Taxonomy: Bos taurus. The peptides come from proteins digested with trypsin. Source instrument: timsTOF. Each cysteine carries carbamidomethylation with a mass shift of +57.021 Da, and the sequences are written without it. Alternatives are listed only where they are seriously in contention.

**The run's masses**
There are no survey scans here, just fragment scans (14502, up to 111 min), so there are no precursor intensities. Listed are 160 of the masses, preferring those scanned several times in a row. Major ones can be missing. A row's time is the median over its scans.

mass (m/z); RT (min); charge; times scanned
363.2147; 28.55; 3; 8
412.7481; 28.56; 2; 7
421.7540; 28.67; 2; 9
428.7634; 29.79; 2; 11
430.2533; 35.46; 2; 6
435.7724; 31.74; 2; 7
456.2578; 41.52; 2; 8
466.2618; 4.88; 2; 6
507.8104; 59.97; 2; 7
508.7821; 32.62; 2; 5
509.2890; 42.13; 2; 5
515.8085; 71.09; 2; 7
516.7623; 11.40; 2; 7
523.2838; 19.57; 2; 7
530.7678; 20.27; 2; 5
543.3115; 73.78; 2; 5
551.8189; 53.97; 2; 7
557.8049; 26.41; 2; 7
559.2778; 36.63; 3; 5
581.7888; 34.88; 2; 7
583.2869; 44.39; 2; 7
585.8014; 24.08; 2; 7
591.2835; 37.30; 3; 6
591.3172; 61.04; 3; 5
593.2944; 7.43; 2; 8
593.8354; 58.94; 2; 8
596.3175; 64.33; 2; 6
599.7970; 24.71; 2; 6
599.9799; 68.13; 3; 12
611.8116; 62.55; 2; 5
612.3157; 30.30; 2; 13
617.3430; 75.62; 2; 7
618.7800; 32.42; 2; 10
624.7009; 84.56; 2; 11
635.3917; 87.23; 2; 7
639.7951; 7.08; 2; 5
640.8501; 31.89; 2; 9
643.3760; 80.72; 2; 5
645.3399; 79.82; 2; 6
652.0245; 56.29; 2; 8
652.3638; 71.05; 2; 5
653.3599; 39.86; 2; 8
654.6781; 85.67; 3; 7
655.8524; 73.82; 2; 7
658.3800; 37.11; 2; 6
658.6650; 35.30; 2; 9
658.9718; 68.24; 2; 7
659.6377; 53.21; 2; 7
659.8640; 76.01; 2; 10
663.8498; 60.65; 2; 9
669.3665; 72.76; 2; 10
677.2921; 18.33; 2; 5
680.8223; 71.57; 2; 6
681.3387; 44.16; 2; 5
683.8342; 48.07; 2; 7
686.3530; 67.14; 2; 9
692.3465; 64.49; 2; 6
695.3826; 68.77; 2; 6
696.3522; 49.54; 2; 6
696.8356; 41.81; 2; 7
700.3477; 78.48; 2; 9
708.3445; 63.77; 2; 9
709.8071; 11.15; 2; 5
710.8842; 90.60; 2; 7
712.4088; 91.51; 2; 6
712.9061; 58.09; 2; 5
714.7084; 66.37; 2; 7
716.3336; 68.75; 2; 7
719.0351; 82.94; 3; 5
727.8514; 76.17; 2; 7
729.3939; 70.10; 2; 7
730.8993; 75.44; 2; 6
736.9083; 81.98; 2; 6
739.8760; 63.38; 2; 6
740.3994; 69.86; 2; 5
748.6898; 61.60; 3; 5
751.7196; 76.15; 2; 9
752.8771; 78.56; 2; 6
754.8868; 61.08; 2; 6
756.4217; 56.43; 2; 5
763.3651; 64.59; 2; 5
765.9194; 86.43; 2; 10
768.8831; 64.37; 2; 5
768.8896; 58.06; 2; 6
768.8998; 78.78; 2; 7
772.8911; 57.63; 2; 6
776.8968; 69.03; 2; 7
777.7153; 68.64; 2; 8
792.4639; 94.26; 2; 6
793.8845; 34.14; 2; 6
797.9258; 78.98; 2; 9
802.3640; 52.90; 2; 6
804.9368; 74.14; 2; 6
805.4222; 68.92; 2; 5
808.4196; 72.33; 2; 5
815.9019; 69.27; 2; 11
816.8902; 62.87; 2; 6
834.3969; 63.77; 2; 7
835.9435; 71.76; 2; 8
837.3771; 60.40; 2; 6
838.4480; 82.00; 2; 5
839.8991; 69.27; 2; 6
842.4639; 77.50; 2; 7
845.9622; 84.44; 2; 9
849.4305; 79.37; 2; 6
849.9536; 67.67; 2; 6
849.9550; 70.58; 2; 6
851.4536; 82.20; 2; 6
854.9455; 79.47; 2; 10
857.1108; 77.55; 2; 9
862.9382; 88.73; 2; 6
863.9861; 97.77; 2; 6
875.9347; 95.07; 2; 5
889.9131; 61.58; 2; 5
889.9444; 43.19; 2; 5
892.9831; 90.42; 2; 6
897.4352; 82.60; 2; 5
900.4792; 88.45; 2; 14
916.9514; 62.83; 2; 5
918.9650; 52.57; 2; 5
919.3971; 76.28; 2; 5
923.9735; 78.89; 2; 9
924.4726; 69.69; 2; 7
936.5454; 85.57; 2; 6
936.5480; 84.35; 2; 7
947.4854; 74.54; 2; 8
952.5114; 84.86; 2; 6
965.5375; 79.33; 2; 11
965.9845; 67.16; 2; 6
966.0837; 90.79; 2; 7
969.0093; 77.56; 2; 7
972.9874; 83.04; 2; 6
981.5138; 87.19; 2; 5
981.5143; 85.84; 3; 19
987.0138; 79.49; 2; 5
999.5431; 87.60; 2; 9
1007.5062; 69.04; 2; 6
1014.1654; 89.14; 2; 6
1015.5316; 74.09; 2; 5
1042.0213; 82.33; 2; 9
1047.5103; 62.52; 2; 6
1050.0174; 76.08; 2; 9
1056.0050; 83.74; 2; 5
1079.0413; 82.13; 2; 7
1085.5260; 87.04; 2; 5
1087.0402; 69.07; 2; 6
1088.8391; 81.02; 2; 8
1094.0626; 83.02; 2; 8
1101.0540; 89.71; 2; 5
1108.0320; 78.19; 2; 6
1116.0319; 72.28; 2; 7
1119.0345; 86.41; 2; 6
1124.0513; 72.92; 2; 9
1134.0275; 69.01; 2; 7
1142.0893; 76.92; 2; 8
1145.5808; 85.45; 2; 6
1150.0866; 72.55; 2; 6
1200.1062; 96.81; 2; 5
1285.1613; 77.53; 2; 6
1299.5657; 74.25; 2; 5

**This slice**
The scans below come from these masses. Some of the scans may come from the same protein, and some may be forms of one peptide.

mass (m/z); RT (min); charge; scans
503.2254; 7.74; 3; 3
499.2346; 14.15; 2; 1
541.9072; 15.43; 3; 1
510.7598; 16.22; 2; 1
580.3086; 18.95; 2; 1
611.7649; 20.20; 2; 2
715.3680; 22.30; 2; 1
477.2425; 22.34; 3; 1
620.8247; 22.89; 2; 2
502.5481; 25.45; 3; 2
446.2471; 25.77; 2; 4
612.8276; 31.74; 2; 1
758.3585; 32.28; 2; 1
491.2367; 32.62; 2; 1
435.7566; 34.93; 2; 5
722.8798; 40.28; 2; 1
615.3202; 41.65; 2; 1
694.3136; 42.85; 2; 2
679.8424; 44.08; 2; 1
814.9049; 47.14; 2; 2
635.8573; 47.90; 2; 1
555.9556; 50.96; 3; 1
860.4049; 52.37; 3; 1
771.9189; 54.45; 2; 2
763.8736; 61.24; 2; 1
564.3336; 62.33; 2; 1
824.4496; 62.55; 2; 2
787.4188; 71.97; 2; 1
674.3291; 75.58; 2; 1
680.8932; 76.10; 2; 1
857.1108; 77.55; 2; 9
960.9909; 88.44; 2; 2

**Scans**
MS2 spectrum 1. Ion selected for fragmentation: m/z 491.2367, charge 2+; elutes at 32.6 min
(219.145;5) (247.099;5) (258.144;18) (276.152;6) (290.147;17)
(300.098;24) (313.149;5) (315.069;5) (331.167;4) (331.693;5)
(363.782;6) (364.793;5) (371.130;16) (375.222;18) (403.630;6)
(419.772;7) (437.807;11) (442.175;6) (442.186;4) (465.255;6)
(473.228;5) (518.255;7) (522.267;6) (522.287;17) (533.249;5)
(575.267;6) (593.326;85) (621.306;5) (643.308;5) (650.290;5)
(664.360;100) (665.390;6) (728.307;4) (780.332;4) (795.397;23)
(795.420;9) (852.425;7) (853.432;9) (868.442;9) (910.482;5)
Peaks accounted for:
- 276.152: y2 +EK
- 375.222: y3 +V
- 522.287: y4 +F
- 593.326: y5 +A
- 664.360: y6 +A
- 795.397: y7 +M
- 852.425: y8 +G
- 258.144: y2-H2O
- 300.098: b3-H2O
- 371.130: b4-H2O
- 442.175: b5-H2O
- 290.147: int AAF
Candidate sequences:
1. EGMAAFVEK | confident

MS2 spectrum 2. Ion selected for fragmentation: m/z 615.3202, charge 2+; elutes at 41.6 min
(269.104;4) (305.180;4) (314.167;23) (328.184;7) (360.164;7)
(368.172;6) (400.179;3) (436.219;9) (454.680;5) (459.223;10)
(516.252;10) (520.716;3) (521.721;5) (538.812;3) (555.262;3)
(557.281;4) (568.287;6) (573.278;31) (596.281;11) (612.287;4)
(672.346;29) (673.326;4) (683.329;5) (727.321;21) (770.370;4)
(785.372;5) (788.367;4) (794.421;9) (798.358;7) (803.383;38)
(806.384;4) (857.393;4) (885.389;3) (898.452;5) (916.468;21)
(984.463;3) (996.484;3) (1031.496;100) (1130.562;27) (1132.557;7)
Peaks accounted for:
- 305.180: y3 +ASK
- 436.219: y4 +M
- 573.278: y5 +H
- 672.346: y6 +V
- 803.383: y7 +M
- 916.468: y8 +L
- 1031.496: y9 +D
- 516.252: y9++
- 1130.562: y10 +V
- 314.167: b3 +VVD
- 794.421: b7
- 555.262: y5-H2O
- 785.372: y7-H2O
- 898.452: y8-H2O
- 269.104: int HM
- 328.184: int VDL
- 368.172: int MVH
- 459.223: int VDLM
Candidate sequences:
1. VVDLMVHMASK | confident

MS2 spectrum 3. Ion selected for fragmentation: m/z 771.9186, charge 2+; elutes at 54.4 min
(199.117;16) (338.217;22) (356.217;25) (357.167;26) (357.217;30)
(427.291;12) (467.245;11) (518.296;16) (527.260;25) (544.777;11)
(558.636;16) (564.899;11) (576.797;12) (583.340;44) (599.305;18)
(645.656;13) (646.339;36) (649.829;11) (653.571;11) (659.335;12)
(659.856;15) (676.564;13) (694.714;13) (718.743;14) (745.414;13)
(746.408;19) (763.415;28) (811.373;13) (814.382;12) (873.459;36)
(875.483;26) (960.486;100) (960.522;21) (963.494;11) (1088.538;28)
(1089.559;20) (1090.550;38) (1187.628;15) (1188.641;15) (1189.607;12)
Peaks accounted for:
- 646.339: y5
- 745.414: y6 +V
- 873.459: y7 +Q
- 960.486: y8 +S
- 1088.538: y9 +Q
- 544.777: y9++
- 1187.628: y10 +V
- 356.217: b3 +LLE
- 583.340: b5 +VQ
- 649.829: y11-H2O++
- 763.415: precursor-NH3++
- 1188.641: y10 isotope
Candidate sequences:
1. LLEVQSQVEELQK | confident

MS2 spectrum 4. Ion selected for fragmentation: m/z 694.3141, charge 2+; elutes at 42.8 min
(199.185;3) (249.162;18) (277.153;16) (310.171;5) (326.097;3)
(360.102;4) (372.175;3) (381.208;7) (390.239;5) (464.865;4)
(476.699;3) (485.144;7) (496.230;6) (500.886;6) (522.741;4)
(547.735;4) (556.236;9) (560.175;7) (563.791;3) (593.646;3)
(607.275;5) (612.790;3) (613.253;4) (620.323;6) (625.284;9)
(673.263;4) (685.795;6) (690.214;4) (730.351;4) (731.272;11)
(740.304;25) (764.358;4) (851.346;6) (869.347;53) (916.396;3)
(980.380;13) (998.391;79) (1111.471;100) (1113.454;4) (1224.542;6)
Peaks accounted for:
- 310.171: y2 +YK
- 381.208: y3 +A
- 496.230: y4 +D
- 625.284: y5 +E
- 740.304: y6 +D
- 869.347: y7 +E
- 998.391: y8 +E
- 1111.471: y9 +I
- 556.236: y9++
- 1224.542: y10 +L
- 612.790: y10++
- 277.153: b2 +YL
- 390.239: b3 +I
- 607.275: y5-H2O
- 851.346: y7-H2O
- 980.380: y8-H2O
- 547.735: y9-NH3++
- 249.162: a2
- 685.795: precursor-NH3++
- 360.102: int DED
- 372.175: int IEE
Candidate sequences:
1. YLIEEDEDAYK | confident

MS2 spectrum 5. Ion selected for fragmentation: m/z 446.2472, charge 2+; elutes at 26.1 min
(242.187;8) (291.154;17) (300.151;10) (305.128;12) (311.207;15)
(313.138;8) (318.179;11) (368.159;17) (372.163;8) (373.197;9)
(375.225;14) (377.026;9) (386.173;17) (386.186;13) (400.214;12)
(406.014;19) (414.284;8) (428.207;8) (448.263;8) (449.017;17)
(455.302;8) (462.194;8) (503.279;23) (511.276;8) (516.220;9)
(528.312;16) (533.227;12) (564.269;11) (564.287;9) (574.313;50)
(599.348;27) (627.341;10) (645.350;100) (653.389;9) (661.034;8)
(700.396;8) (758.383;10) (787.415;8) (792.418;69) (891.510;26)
Peaks accounted for:
- 375.225: y3 +DIK
- 503.279: y5 +GA
- 574.313: y6 +A
- 645.350: y7 +A
- 792.418: y8 +F
- 318.179: b3 +VFA
- 242.187: y2-H2O
- 627.341: y7-H2O
- 300.151: int ADI
Candidate sequences:
1. VFAAGADIK | confident

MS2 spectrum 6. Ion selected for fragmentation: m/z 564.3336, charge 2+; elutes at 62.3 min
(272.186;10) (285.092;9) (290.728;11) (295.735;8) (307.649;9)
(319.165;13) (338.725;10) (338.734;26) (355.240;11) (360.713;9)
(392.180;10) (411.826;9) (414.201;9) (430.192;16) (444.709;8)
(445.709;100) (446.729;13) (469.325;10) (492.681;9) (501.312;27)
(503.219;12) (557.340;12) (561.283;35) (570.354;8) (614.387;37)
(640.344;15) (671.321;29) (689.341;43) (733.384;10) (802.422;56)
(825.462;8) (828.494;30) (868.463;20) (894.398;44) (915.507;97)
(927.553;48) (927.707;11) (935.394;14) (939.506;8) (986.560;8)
Peaks accounted for:
- 561.283: y5
- 689.341: y6 +Q
- 802.422: y7 +L
- 915.507: y8 +L
- 430.192: y4-H2O
Candidate sequences:
1. VLLLQLEDGK | confident

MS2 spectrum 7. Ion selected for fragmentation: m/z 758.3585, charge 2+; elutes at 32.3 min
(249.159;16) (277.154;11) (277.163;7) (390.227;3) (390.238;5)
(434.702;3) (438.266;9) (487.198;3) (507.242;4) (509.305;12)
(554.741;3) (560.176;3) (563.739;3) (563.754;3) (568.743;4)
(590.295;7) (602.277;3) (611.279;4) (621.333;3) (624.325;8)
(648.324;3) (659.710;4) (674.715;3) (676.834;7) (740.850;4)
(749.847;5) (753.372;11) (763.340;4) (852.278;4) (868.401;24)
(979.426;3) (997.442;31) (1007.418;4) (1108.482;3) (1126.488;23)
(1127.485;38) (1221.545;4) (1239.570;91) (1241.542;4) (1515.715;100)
Against scan 4, this peptide measures about 128.09 Da heavier. The peaks in common include that scan's b2 and b3. Moved by the same mass: that scan's y2 to 438.266 (y3 here), y3 to 509.305 (y4 here), y4 to 624.325 (y5 here), y5 to 753.372 (y6 here), y6 to 868.401 (y7 here).
Peaks accounted for:
- 438.266: y3 +YKK
- 509.305: y4 +A
- 624.325: y5 +D
- 753.372: y6 +E
- 868.401: y7 +D
- 434.702: y7++
- 997.442: y8 +E
- 1126.488: y9 +E
- 563.754: y9++
- 1239.570: y10 +I
- 676.834: y11++ +L
- 277.154: b2 +YL
- 390.238: b3 +I
- 648.324: b5 +EE
- 763.340: b6 +D
- 1007.418: b8 +ED
- 1241.542: b10 +AY
- 979.426: y8-H2O
- 1108.482: y9-H2O
- 554.741: y9-H2O++
- 1221.545: y10-H2O
- 611.279: y10-H2O++
- 249.159: a2
- 749.847: precursor-NH3++
- 1515.715: precursor
- 487.198: int IEED
Candidate sequences:
1. YLIEEDEDAYKK | confident

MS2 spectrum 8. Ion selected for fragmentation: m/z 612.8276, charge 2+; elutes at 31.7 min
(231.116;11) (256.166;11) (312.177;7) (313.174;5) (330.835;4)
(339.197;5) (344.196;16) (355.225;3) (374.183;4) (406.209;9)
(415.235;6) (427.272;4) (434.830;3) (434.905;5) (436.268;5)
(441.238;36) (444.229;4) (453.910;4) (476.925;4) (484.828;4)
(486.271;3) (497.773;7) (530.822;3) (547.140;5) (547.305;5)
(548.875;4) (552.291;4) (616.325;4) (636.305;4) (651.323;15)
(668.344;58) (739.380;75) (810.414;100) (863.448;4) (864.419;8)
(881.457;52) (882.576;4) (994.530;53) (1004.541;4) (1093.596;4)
Peaks accounted for:
- 312.177: y2 +HR
- 668.344: y6
- 739.380: y7 +A
- 810.414: y8 +A
- 881.457: y9 +A
- 441.238: y9++
- 994.530: y10 +L
- 497.773: y10++
- 1093.596: y11 +V
- 547.305: y11++
- 231.116: b2 +MV
- 344.196: b3 +L
- 415.235: b4 +A
- 486.271: b5 +A
- 651.323: y6-NH3
- 863.448: y9-H2O
- 864.419: y9-NH3
- 256.166: int LAA
Candidate sequences:
1. MVLAAAGGLEHR | confident

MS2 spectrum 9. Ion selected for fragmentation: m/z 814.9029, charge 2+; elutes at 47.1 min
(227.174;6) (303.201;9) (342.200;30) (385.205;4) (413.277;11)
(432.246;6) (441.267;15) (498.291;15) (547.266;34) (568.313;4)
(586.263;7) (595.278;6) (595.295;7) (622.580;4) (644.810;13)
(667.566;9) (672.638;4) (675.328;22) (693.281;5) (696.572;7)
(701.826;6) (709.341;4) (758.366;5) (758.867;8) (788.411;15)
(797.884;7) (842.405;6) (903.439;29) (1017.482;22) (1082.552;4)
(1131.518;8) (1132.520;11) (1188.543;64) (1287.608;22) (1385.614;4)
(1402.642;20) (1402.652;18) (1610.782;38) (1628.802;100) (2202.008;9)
Peaks accounted for:
- 303.201: y3 +GVK
- 432.246: y4 +E
- 547.266: y5 +D
- 675.328: y6 +Q
- 788.411: y7 +I
- 903.439: y8 +D
- 1017.482: y9 +N
- 1131.518: y10 +N
- 1188.543: y11 +G
- 1287.608: y12 +V
- 1402.642: y13 +D
- 701.826: y13++
- 758.366: y14++ +L
- 227.174: b2 +IL
- 342.200: b3 +D
- 441.267: b4 +V
- 498.291: b5 +G
- 1082.552: b10
- 586.263: y11-NH3++
- 1385.614: y13-NH3
- 709.341: b7-NH3
- 413.277: a4
- 1628.802: precursor
- 385.205: int LDVG
- 758.867: y14++ isotope
- 1132.520: y10 isotope
Candidate sequences:
1. ILDVGNNDIQDEGVK | confident

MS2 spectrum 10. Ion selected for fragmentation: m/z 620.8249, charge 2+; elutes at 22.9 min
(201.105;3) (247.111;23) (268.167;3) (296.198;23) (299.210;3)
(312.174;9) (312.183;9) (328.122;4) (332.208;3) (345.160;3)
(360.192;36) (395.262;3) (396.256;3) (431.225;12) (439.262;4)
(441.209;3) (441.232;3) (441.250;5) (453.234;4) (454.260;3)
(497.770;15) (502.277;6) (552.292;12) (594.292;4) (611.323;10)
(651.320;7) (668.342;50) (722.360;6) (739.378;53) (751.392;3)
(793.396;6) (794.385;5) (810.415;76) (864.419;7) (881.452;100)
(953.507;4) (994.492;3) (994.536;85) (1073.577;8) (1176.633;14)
Compared with scan 8, the neutral mass is about 15.99 Da heavier. Recurring here: scan 8's y2, y6, y7, y8, y9, y9++, y10 and y10++. Shifted by that mass: scan 8's b2 to 247.111, b3 to 360.192, b4 to 431.225.
Peaks accounted for:
- 312.174: y2 +HR
- 441.209: y3 +E
- 611.323: y5 +GL
- 668.342: y6 +G
- 739.378: y7 +A
- 810.415: y8 +A
- 881.452: y9 +A
- 441.232: y9++
- 994.536: y10 +L
- 497.770: y10++
- 247.111: b2 +M(ox)V
- 360.192: b3 +L
- 431.225: b4 +A
- 594.292: y5-NH3
- 651.320: y6-NH3
- 722.360: y7-NH3
- 793.396: y8-NH3
- 864.419: y9-NH3
Candidate sequences:
1. M(ox)VLAAAGGLEHR | confident

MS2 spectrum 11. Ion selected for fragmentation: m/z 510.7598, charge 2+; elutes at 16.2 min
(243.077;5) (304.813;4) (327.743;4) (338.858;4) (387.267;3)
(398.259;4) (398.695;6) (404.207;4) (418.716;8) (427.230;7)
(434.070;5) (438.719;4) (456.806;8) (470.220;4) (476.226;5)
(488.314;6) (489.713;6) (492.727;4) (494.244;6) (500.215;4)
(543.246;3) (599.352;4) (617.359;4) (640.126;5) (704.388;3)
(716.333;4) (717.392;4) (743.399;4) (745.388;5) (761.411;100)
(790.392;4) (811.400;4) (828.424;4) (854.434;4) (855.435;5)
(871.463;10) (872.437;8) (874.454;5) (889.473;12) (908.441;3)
Peaks accounted for:
- 387.267: y3 +LVR
- 488.314: y4 +T
- 617.359: y5 +E
- 704.388: y6 +S
- 761.411: y7 +G
- 889.473: y8 +Q
- 599.352: y5-H2O
- 743.399: y7-H2O
- 871.463: y8-H2O
- 872.437: y8-NH3
- 243.077: b2-NH3
Candidate sequences:
1. MQGSETLVR | confident

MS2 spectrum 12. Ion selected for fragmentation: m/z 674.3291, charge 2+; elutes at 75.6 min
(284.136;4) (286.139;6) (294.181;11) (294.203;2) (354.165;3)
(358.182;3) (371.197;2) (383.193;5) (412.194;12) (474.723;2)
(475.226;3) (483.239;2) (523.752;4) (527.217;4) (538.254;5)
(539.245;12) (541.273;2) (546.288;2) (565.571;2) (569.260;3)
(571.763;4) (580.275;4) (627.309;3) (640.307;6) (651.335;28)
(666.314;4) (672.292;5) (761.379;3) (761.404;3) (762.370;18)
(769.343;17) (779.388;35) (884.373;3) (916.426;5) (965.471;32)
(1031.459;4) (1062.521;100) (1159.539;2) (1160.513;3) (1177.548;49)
Peaks accounted for:
- 294.181: y2 +FK
- 538.254: y4 +ED
- 651.335: y5 +L
- 779.388: y6 +Q
- 965.471: y7 +W
- 483.239: y7++
- 1062.521: y8 +P
- 1177.548: y9 +D
- 286.139: b3 +GLD
- 383.193: b4 +P
- 761.379: y6-H2O
- 762.370: y6-NH3
- 474.723: y7-NH3++
- 1159.539: y9-H2O
- 1160.513: y9-NH3
- 580.275: y9-H2O++
- 412.194: int PWQ
Candidate sequences:
1. GLDPWQLEDFK | confident

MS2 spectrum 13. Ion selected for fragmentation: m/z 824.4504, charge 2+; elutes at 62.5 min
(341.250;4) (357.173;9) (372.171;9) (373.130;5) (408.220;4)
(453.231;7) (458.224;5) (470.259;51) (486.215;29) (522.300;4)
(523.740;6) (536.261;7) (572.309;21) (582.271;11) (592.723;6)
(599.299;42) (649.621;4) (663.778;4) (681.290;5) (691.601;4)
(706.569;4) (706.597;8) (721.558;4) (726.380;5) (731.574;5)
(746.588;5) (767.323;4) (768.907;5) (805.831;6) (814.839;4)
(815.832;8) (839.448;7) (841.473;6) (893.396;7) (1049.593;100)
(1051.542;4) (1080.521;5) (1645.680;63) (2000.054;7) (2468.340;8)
Peaks accounted for:
- 470.259: y4
- 726.380: y6 +QQ
- 839.448: y7 +L
- 1049.593: y9 +PI
- 372.171: b3 +LEE
- 486.215: b4 +N
- 599.299: b5 +L
- 453.231: y4-NH3
- 582.271: b5-NH3
- 458.224: a4
- 357.173: int ENL
- 373.130: int EEN
Candidate sequences:
1. LEENLPILQQPPEK | probable

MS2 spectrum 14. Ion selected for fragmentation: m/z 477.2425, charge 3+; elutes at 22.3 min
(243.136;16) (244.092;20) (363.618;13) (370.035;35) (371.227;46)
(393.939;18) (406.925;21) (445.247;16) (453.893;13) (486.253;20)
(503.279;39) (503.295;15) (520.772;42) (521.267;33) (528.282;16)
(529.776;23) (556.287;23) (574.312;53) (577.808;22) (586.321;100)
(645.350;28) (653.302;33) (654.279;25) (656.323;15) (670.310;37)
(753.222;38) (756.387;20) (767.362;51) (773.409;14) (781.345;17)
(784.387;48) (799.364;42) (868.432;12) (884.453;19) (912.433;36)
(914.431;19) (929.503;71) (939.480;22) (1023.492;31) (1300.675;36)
Peaks accounted for:
- 503.279: y4
- 574.312: y5 +A
- 645.350: y6 +A
- 773.409: y7 +Q
- 929.503: y8 +R
- 529.776: y9++ +E
- 586.321: y10++ +L
- 1300.675: y11 +E
- 371.227: y3-NH3
- 486.253: y4-NH3
- 243.136: y4-H2O++
- 756.387: y7-NH3
- 520.772: y9-H2O++
- 521.267: y9-NH3++
- 577.808: y10-NH3++
- 767.362: b6-H2O
- 244.092: int DQ
Candidate sequences:
1. EELERQAADQIK | confident

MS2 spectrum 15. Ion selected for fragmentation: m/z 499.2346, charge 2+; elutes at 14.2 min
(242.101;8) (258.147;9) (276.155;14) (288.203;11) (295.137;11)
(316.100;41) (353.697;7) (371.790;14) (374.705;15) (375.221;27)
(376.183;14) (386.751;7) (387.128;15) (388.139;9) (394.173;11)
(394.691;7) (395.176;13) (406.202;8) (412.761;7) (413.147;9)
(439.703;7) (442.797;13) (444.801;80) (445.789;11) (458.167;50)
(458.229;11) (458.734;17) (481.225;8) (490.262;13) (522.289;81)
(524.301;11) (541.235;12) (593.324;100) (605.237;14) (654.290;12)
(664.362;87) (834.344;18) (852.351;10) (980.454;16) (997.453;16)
Compared with scan 1, the neutral mass is about 16.00 Da heavier. The peaks in common include scan 1's y2, y3, y4, y5 and y6.
Peaks accounted for:
- 276.155: y2 +EK
- 375.221: y3 +V
- 522.289: y4 +F
- 593.324: y5 +A
- 664.362: y6 +A
- 406.202: y7++ +M(ox)
- 387.128: b4-H2O
- 458.167: b5-H2O
- 605.237: b6-H2O
- 997.453: precursor
- 376.183: int FVE
Candidate sequences:
1. EGM(ox)AAFVEK | confident

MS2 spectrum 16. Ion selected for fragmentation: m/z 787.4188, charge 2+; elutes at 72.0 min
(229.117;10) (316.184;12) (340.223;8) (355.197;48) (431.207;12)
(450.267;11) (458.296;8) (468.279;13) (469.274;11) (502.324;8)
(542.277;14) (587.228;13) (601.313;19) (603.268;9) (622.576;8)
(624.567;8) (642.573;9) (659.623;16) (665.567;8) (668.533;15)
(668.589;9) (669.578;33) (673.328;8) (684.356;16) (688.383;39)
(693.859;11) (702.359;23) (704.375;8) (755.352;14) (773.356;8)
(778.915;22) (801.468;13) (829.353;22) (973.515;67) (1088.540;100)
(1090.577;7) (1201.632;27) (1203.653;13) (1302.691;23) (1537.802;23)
Peaks accounted for:
- 502.324: y4
- 688.383: y6 +GE
- 801.468: y7 +L
- 973.515: y9 +GD
- 1088.540: y10 +D
- 1201.632: y11 +I
- 1302.691: y12 +T
- 702.359: y13++ +T
- 601.313: b6
- 773.356: b8 +GD
- 693.859: y13-NH3++
- 355.197: b4-H2O
- 468.279: b5-H2O
- 755.352: b8-H2O
- 778.915: precursor-NH3++
- 229.117: int ID
- 316.184: int TTI
Candidate sequences:
1. AVTTIDGDLGELELK | confident

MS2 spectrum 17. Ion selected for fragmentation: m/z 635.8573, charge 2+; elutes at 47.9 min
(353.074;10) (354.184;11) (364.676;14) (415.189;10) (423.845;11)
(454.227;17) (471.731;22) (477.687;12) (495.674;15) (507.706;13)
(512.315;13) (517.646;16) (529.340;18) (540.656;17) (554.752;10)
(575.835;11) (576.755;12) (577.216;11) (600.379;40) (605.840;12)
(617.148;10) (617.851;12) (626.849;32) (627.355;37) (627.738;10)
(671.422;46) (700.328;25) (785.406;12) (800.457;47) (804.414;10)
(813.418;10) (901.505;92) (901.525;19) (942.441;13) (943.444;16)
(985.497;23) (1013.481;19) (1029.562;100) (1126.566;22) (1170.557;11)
Peaks accounted for:
- 529.340: y4
- 600.379: y5 +A
- 671.422: y6 +A
- 800.457: y7 +E
- 901.505: y8 +T
- 1029.562: y9 +Q
- 512.315: y4-NH3
- 454.227: b4-NH3
- 626.849: precursor-H2O++
- 627.355: precursor-H2O++ isotope
Candidate sequences:
1. QIQTEAAQLLR | confident

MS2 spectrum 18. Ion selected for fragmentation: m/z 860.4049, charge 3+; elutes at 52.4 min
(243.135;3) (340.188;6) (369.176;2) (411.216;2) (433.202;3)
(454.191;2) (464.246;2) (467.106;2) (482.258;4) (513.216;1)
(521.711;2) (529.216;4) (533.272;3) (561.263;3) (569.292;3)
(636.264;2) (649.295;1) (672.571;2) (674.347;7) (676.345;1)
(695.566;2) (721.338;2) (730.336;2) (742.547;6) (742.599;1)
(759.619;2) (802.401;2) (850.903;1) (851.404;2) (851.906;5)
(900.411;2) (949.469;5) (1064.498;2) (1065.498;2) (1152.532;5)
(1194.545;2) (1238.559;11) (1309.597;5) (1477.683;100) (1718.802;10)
Peaks accounted for: no assignments
Candidate sequences: no confident match

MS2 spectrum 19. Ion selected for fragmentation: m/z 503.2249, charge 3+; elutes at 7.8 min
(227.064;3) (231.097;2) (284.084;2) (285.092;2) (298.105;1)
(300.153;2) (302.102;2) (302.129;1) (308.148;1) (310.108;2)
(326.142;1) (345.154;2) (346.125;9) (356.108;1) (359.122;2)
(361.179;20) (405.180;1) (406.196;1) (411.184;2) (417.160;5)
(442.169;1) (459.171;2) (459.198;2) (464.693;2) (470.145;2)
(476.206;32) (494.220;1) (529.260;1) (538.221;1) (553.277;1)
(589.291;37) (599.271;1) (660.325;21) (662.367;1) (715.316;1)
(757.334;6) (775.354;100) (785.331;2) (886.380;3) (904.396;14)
Peaks accounted for: no assignments
Candidate sequences: unidentified

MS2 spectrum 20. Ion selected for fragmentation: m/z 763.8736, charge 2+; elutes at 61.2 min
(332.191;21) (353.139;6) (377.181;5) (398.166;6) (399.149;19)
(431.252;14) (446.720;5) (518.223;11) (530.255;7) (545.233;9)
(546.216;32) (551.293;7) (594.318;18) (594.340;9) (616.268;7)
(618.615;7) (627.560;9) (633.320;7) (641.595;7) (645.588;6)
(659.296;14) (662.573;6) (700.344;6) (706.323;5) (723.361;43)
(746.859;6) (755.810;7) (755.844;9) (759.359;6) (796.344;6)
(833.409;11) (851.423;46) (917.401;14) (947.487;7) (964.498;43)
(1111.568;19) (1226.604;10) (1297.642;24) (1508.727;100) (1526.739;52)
Peaks accounted for:
- 332.191: y3 +ANK
- 431.252: y4 +V
- 594.318: y5 +Y
- 723.361: y6 +E
- 851.423: y7 +Q
- 964.498: y8 +L
- 1111.568: y9 +F
- 1226.604: y10 +D
- 1297.642: y11 +A
- 706.323: y6-NH3
- 833.409: y7-H2O
- 947.487: y8-NH3
- 398.166: b4-H2O
- 399.149: b4-NH3
- 545.233: b5-H2O
- 546.216: b5-NH3
- 659.296: b6-NH3
- 1526.739: precursor
Candidate sequences:
1. QTADFLQEYVANK | confident

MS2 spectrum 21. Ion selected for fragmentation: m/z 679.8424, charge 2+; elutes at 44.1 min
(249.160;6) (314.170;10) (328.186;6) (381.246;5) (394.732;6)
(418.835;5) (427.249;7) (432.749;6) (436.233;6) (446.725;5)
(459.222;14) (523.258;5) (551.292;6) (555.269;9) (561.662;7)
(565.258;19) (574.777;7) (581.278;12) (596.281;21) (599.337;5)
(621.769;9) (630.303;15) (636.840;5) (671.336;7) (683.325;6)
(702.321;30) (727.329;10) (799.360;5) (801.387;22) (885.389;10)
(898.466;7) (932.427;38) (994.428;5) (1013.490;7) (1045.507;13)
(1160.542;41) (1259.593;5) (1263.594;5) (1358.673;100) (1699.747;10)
Compared with scan 2, this peptide measures about 129.04 Da heavier. Shared peaks include scan 2's b3. Moved by the same mass: scan 2's y4 to 565.258 (y5 here), y5 to 702.321 (y6 here), y6 to 801.387 (y7 here), y7 to 932.427 (y8 here), y8 to 1045.507 (y9 here).
Peaks accounted for:
- 565.258: y5
- 702.321: y6 +H
- 801.387: y7 +V
- 932.427: y8 +M
- 1045.507: y9 +L
- 523.258: y9++
- 1160.542: y10 +D
- 1259.593: y11 +V
- 630.303: y11++
- 314.170: b3 +VVD
- 427.249: b4 +L
- 671.336: precursor-NH3++
- 1358.673: precursor
- 328.186: int VDL
- 459.222: int VDLM
Candidate sequences:
1. VVDLMVHMASKE | confident

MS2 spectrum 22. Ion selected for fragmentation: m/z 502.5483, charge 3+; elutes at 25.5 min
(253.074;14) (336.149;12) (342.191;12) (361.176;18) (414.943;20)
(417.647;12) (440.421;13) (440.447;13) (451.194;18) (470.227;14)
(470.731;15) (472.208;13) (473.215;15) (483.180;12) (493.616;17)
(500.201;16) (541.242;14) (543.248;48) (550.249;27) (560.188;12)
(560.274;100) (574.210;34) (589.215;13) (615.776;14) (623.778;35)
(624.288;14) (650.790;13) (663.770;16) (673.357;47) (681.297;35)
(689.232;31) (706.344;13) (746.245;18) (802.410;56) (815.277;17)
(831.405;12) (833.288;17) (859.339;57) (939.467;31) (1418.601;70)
Peaks accounted for:
- 361.176: y3 +EGR
- 560.274: y5 +AQ
- 673.357: y6 +I
- 802.410: y7 +E
- 939.467: y8 +H
- 470.227: y8++
- 550.249: y9++ +C
- 623.778: y10++ +F
- 681.297: y11++ +D
- 1418.601: y12 +G
- 833.288: b7
- 472.208: y4-NH3
- 543.248: y5-NH3
- 541.242: y9-H2O++
- 815.277: b7-H2O
- 500.201: b9-H2O++
- 560.188: int DFCH
- 470.731: y8++ isotope
Candidate sequences:
1. SGDFCHEIAQEGR | confident

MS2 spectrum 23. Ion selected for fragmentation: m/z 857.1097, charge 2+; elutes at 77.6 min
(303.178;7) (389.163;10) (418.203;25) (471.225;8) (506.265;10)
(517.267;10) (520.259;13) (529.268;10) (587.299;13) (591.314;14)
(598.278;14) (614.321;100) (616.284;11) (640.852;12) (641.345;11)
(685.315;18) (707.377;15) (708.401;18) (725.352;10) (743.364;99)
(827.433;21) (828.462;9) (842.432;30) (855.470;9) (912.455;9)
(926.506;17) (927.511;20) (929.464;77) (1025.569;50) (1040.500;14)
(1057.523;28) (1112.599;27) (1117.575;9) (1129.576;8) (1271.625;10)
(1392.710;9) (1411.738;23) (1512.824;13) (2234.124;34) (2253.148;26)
Peaks accounted for: no assignments
Candidate sequences: not identified

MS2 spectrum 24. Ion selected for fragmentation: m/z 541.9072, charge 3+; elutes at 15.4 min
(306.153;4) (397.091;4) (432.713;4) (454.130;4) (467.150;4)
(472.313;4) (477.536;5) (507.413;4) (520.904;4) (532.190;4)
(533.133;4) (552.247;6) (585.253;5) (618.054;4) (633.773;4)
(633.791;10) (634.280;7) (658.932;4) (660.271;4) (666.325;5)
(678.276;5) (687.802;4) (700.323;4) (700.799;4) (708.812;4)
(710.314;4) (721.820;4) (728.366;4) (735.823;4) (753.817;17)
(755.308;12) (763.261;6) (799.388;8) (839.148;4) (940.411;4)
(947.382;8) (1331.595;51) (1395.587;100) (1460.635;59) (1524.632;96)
Peaks accounted for:
- 306.153: y2 +MR
- 678.276: y5 +ENE
- 633.791: y10++
- 1395.587: y11 +E
- 1524.632: y12 +E
- 728.366: b6
- 799.388: b7 +A
- 660.271: y5-H2O
- 947.382: y8-CH4SO
- 1331.595: y11-CH4SO
- 1460.635: y12-CH4SO
- 753.817: y12-H2O++
Candidate sequences:
1. VEEVRDAM(ox)ENEMR | confident

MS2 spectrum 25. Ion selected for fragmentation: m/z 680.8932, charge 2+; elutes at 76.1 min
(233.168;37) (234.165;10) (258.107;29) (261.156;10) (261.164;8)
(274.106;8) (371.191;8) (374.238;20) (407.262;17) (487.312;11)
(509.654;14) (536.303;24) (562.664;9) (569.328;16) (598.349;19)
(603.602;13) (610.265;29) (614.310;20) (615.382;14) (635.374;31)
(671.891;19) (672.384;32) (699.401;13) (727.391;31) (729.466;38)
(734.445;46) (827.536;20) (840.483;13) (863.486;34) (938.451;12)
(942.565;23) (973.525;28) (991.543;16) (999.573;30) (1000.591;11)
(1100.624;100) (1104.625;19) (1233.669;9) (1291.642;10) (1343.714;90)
Peaks accounted for:
- 374.238: y3 +INK
- 615.382: y5 +QI
- 827.536: y7 +VI
- 942.565: y8 +D
- 999.573: y9 +G
- 261.156: b2 +FL
- 1100.624: b10
- 598.349: y5-NH3
- 233.168: a2
- 671.891: precursor-H2O++
- 672.384: precursor-NH3++
Candidate sequences:
1. FLTGDVIQIINK | confident

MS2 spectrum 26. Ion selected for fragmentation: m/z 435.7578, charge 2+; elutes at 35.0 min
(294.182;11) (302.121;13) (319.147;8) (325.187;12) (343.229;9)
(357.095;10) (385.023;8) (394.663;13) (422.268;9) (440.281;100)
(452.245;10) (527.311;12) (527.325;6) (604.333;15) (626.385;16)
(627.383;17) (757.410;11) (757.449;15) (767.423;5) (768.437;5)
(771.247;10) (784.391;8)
Peaks accounted for:
- 343.229: y3 +PVK
- 440.281: y4 +P
- 527.325: y5 +S
- 626.385: y6 +V
- 294.182: int PPV
Candidate sequences:
1. LMVSPPVK | confident

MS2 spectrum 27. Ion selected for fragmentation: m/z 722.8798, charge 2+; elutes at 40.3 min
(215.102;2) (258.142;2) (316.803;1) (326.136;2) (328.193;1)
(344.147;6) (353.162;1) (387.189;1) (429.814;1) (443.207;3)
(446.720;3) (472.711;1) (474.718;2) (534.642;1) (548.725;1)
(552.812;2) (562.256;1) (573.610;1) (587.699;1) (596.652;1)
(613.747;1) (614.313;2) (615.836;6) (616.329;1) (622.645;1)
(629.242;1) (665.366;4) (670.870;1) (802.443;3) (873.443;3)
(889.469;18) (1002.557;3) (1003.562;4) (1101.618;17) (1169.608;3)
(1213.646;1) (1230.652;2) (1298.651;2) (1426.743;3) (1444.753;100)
Peaks accounted for:
- 802.443: y6
- 889.469: y7 +S
- 1002.557: y8 +L
- 1101.618: y9 +V
- 1230.652: y10 +E
- 615.836: y10++
- 665.366: y11++ +V
- 215.102: b2 +DV
- 344.147: b3 +E
- 443.207: b4 +V
- 1169.608: b10
- 1298.651: b11 +E
- 258.142: y2-H2O
- 387.189: y3-H2O
- 1213.646: y10-NH3
- 326.136: b3-H2O
- 1444.753: precursor
- 1003.562: y8 isotope
Candidate sequences:
1. DVEVLSQRLEEK | confident

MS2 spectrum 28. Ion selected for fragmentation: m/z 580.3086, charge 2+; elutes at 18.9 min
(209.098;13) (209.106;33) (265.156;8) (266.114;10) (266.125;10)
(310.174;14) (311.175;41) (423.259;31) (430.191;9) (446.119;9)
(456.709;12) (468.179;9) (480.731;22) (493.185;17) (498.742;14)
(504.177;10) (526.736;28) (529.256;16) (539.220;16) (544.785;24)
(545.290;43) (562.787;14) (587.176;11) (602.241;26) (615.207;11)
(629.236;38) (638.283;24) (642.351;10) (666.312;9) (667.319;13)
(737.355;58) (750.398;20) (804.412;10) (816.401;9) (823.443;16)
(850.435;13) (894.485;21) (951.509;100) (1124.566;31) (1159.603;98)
Peaks accounted for:
- 310.174: y2 +YK
- 423.259: y3 +L
- 823.443: y7
- 894.485: y8 +A
- 951.509: y9 +G
- 544.785: y10++ +H
- 209.106: b2 +AH
- 266.125: b3 +G
- 539.220: b6 +ASD
- 638.283: b7 +V
- 737.355: b8 +V
- 850.435: b9 +L
- 1159.603: precursor
Candidate sequences:
1. AHGASDVVLYK | confident

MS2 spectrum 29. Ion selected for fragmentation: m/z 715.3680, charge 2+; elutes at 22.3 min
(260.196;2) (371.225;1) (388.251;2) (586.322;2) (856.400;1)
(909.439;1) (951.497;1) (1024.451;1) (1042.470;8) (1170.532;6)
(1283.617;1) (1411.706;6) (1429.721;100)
Peaks accounted for:
- 260.196: y2 +IK
- 388.251: y3 +Q
- 586.322: y10++
- 856.400: b7
- 1042.470: b9 +AD
- 1170.532: b10 +Q
- 1283.617: b11 +I
- 371.225: y3-NH3
- 909.439: b8-H2O
- 1024.451: b9-H2O
- 1429.721: precursor
Candidate sequences:
1. EELERQAADQIK | probable

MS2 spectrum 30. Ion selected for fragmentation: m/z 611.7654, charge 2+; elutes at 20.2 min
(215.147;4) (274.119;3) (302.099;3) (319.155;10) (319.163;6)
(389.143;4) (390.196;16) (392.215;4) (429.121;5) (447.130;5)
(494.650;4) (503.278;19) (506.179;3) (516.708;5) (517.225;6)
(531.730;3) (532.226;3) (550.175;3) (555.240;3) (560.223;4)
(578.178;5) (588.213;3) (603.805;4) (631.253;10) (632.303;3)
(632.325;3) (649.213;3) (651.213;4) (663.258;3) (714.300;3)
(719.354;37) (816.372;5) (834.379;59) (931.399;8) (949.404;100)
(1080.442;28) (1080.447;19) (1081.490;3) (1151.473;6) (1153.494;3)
Peaks accounted for:
- 319.163: y3 +GDK
- 390.196: y4 +A
- 503.278: y5 +I
- 632.325: y6 +E
- 719.354: y7 +S
- 834.379: y8 +D
- 949.404: y9 +D
- 1080.447: y10 +M
- 1151.473: y11 +A
- 274.119: b3 +AAM
- 389.143: b4 +D
- 816.372: y8-H2O
- 931.399: y9-H2O
- 531.730: y10-H2O++
- 447.130: int DDSE
Candidate sequences:
1. AAMDDSEIAGDK | confident

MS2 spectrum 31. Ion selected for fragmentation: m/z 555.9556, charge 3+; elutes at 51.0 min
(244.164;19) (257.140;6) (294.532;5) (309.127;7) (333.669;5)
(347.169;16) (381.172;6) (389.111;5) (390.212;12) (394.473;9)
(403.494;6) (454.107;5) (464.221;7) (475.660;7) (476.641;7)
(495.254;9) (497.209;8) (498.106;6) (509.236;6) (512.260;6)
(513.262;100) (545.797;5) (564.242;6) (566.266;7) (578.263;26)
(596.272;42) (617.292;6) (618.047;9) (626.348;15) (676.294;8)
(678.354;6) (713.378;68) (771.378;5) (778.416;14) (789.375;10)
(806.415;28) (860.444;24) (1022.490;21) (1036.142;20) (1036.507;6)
Peaks accounted for:
- 244.164: y2 +PK
- 513.262: y5 +PGD
- 257.140: y5++
- 626.348: y6 +L
- 713.378: y7 +S
- 860.444: y8 +F
- 509.236: b5
- 596.272: b6 +S
- 347.169: b7++ +P
- 806.415: b8 +L
- 495.254: y5-H2O
- 578.263: b6-H2O
- 676.294: b7-NH3
- 789.375: b8-NH3
- 1022.490: b10-H2O
- 778.416: a8
- 309.127: int GHN
Candidate sequences:
1. VTGHNSPLFSLPGDPK | probable

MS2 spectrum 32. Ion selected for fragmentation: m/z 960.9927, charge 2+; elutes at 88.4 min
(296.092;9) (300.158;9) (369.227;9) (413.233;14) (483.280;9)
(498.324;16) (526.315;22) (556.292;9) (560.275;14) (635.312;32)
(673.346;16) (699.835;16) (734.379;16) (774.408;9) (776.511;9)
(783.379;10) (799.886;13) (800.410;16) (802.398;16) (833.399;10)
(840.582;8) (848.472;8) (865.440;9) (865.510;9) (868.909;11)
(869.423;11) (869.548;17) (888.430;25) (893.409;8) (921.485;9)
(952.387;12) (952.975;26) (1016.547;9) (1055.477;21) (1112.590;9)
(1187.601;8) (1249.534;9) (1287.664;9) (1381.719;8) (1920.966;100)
Peaks accounted for:
- 635.312: y6
- 734.379: y7 +V
- 868.909: y16++
- 300.158: b3 +ALD
- 413.233: b4 +L
- 526.315: b5 +L
- 673.346: b6 +M(ox)
- 802.398: b7 +E
- 1187.601: b11
- 498.324: a5
- 1920.966: precursor
Candidate sequences:
1. ALDLLM(ox)ESNAIVQSMAAK | probable

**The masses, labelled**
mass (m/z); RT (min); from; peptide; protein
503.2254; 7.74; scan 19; unlabelled; -
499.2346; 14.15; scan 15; EGM(ox)AAFVEK; ECHS1
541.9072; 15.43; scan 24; VEEVRDAM(ox)ENEMR; IMMT
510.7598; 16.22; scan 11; MQGSETLVR; NLRP13
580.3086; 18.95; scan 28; AHGASDVVLYK; FARSB
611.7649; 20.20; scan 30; AAMDDSEIAGDK; IMMT
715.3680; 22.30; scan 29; EELERQAADQIK; EZR
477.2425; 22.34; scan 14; EELERQAADQIK; EZR
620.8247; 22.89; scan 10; M(ox)VLAAAGGLEHR; UQCRC1
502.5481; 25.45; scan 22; SGDFCHEIAQEGR; NLRP14
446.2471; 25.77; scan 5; VFAAGADIK; ECHS1
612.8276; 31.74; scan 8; MVLAAAGGLEHR; UQCRC1
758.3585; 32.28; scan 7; YLIEEDEDAYKK; RPL5
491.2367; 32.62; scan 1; EGMAAFVEK; ECHS1
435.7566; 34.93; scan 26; LMVSPPVK; PADI6
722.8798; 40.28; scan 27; DVEVLSQRLEEK; MYH10
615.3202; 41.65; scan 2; VVDLMVHMASK; GAPDH
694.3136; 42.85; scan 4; YLIEEDEDAYK; RPL5
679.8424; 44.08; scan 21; VVDLMVHMASKE; GAPDH
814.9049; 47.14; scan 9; ILDVGNNDIQDEGVK; NLRP13
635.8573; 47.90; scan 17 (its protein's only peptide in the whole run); QIQTEAAQLLR; RMDN1 (rests on one peptide)
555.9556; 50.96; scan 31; VTGHNSPLFSLPGDPK; OVGP1
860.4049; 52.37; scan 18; unlabelled; -
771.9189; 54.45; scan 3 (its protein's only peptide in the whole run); LLEVQSQVEELQK; HOOK3 (rests on one peptide)
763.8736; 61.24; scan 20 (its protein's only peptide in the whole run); QTADFLQEYVANK; AKAP8L (rests on one peptide)
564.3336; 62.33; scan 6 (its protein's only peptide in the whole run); VLLLQLEDGK; MYO5A (rests on one peptide)
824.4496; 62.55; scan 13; LEENLPILQQPPEK; PLIN3
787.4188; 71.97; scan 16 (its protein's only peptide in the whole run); AVTTIDGDLGELELK; TMA16 (rests on one peptide)
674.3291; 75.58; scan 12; GLDPWQLEDFK; NLRP13
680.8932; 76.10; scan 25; FLTGDVIQIINK; MPP1
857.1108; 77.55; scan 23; unlabelled; -
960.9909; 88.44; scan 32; ALDLLM(ox)ESNAIVQSMAAK; GCAT

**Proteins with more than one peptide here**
- Scans 1, 5 and 15: 2 peptides of Enoyl-CoA hydratase, mitochondrial (ECHS1, Q58DM8). These scans cover residues 93-101 and 274-282 of its 290 residues.
- Scans 2 and 21: 2 peptides of Glyceraldehyde-3-phosphate dehydrogenase (GAPDH, P10096). These scans cover residues 322-333 of its 333 residues.
- Scans 4 and 7: 2 peptides of Large ribosomal subunit protein uL18 (RPL5, Q58DW5). These scans cover residues 210-221 of its 297 residues.
- Scans 9, 11 and 12: 3 peptides of NLR family pyrin domain containing 13 (NLRP13, G3MYV6). These scans cover residues 23-33, 356-364 and 961-975 of its 1089 residues.
- Scans 24 and 30: 2 peptides of MICOS complex subunit MIC60 (IMMT, F1MXX0). These scans cover residues 247-258 and 452-464 of its 749 residues.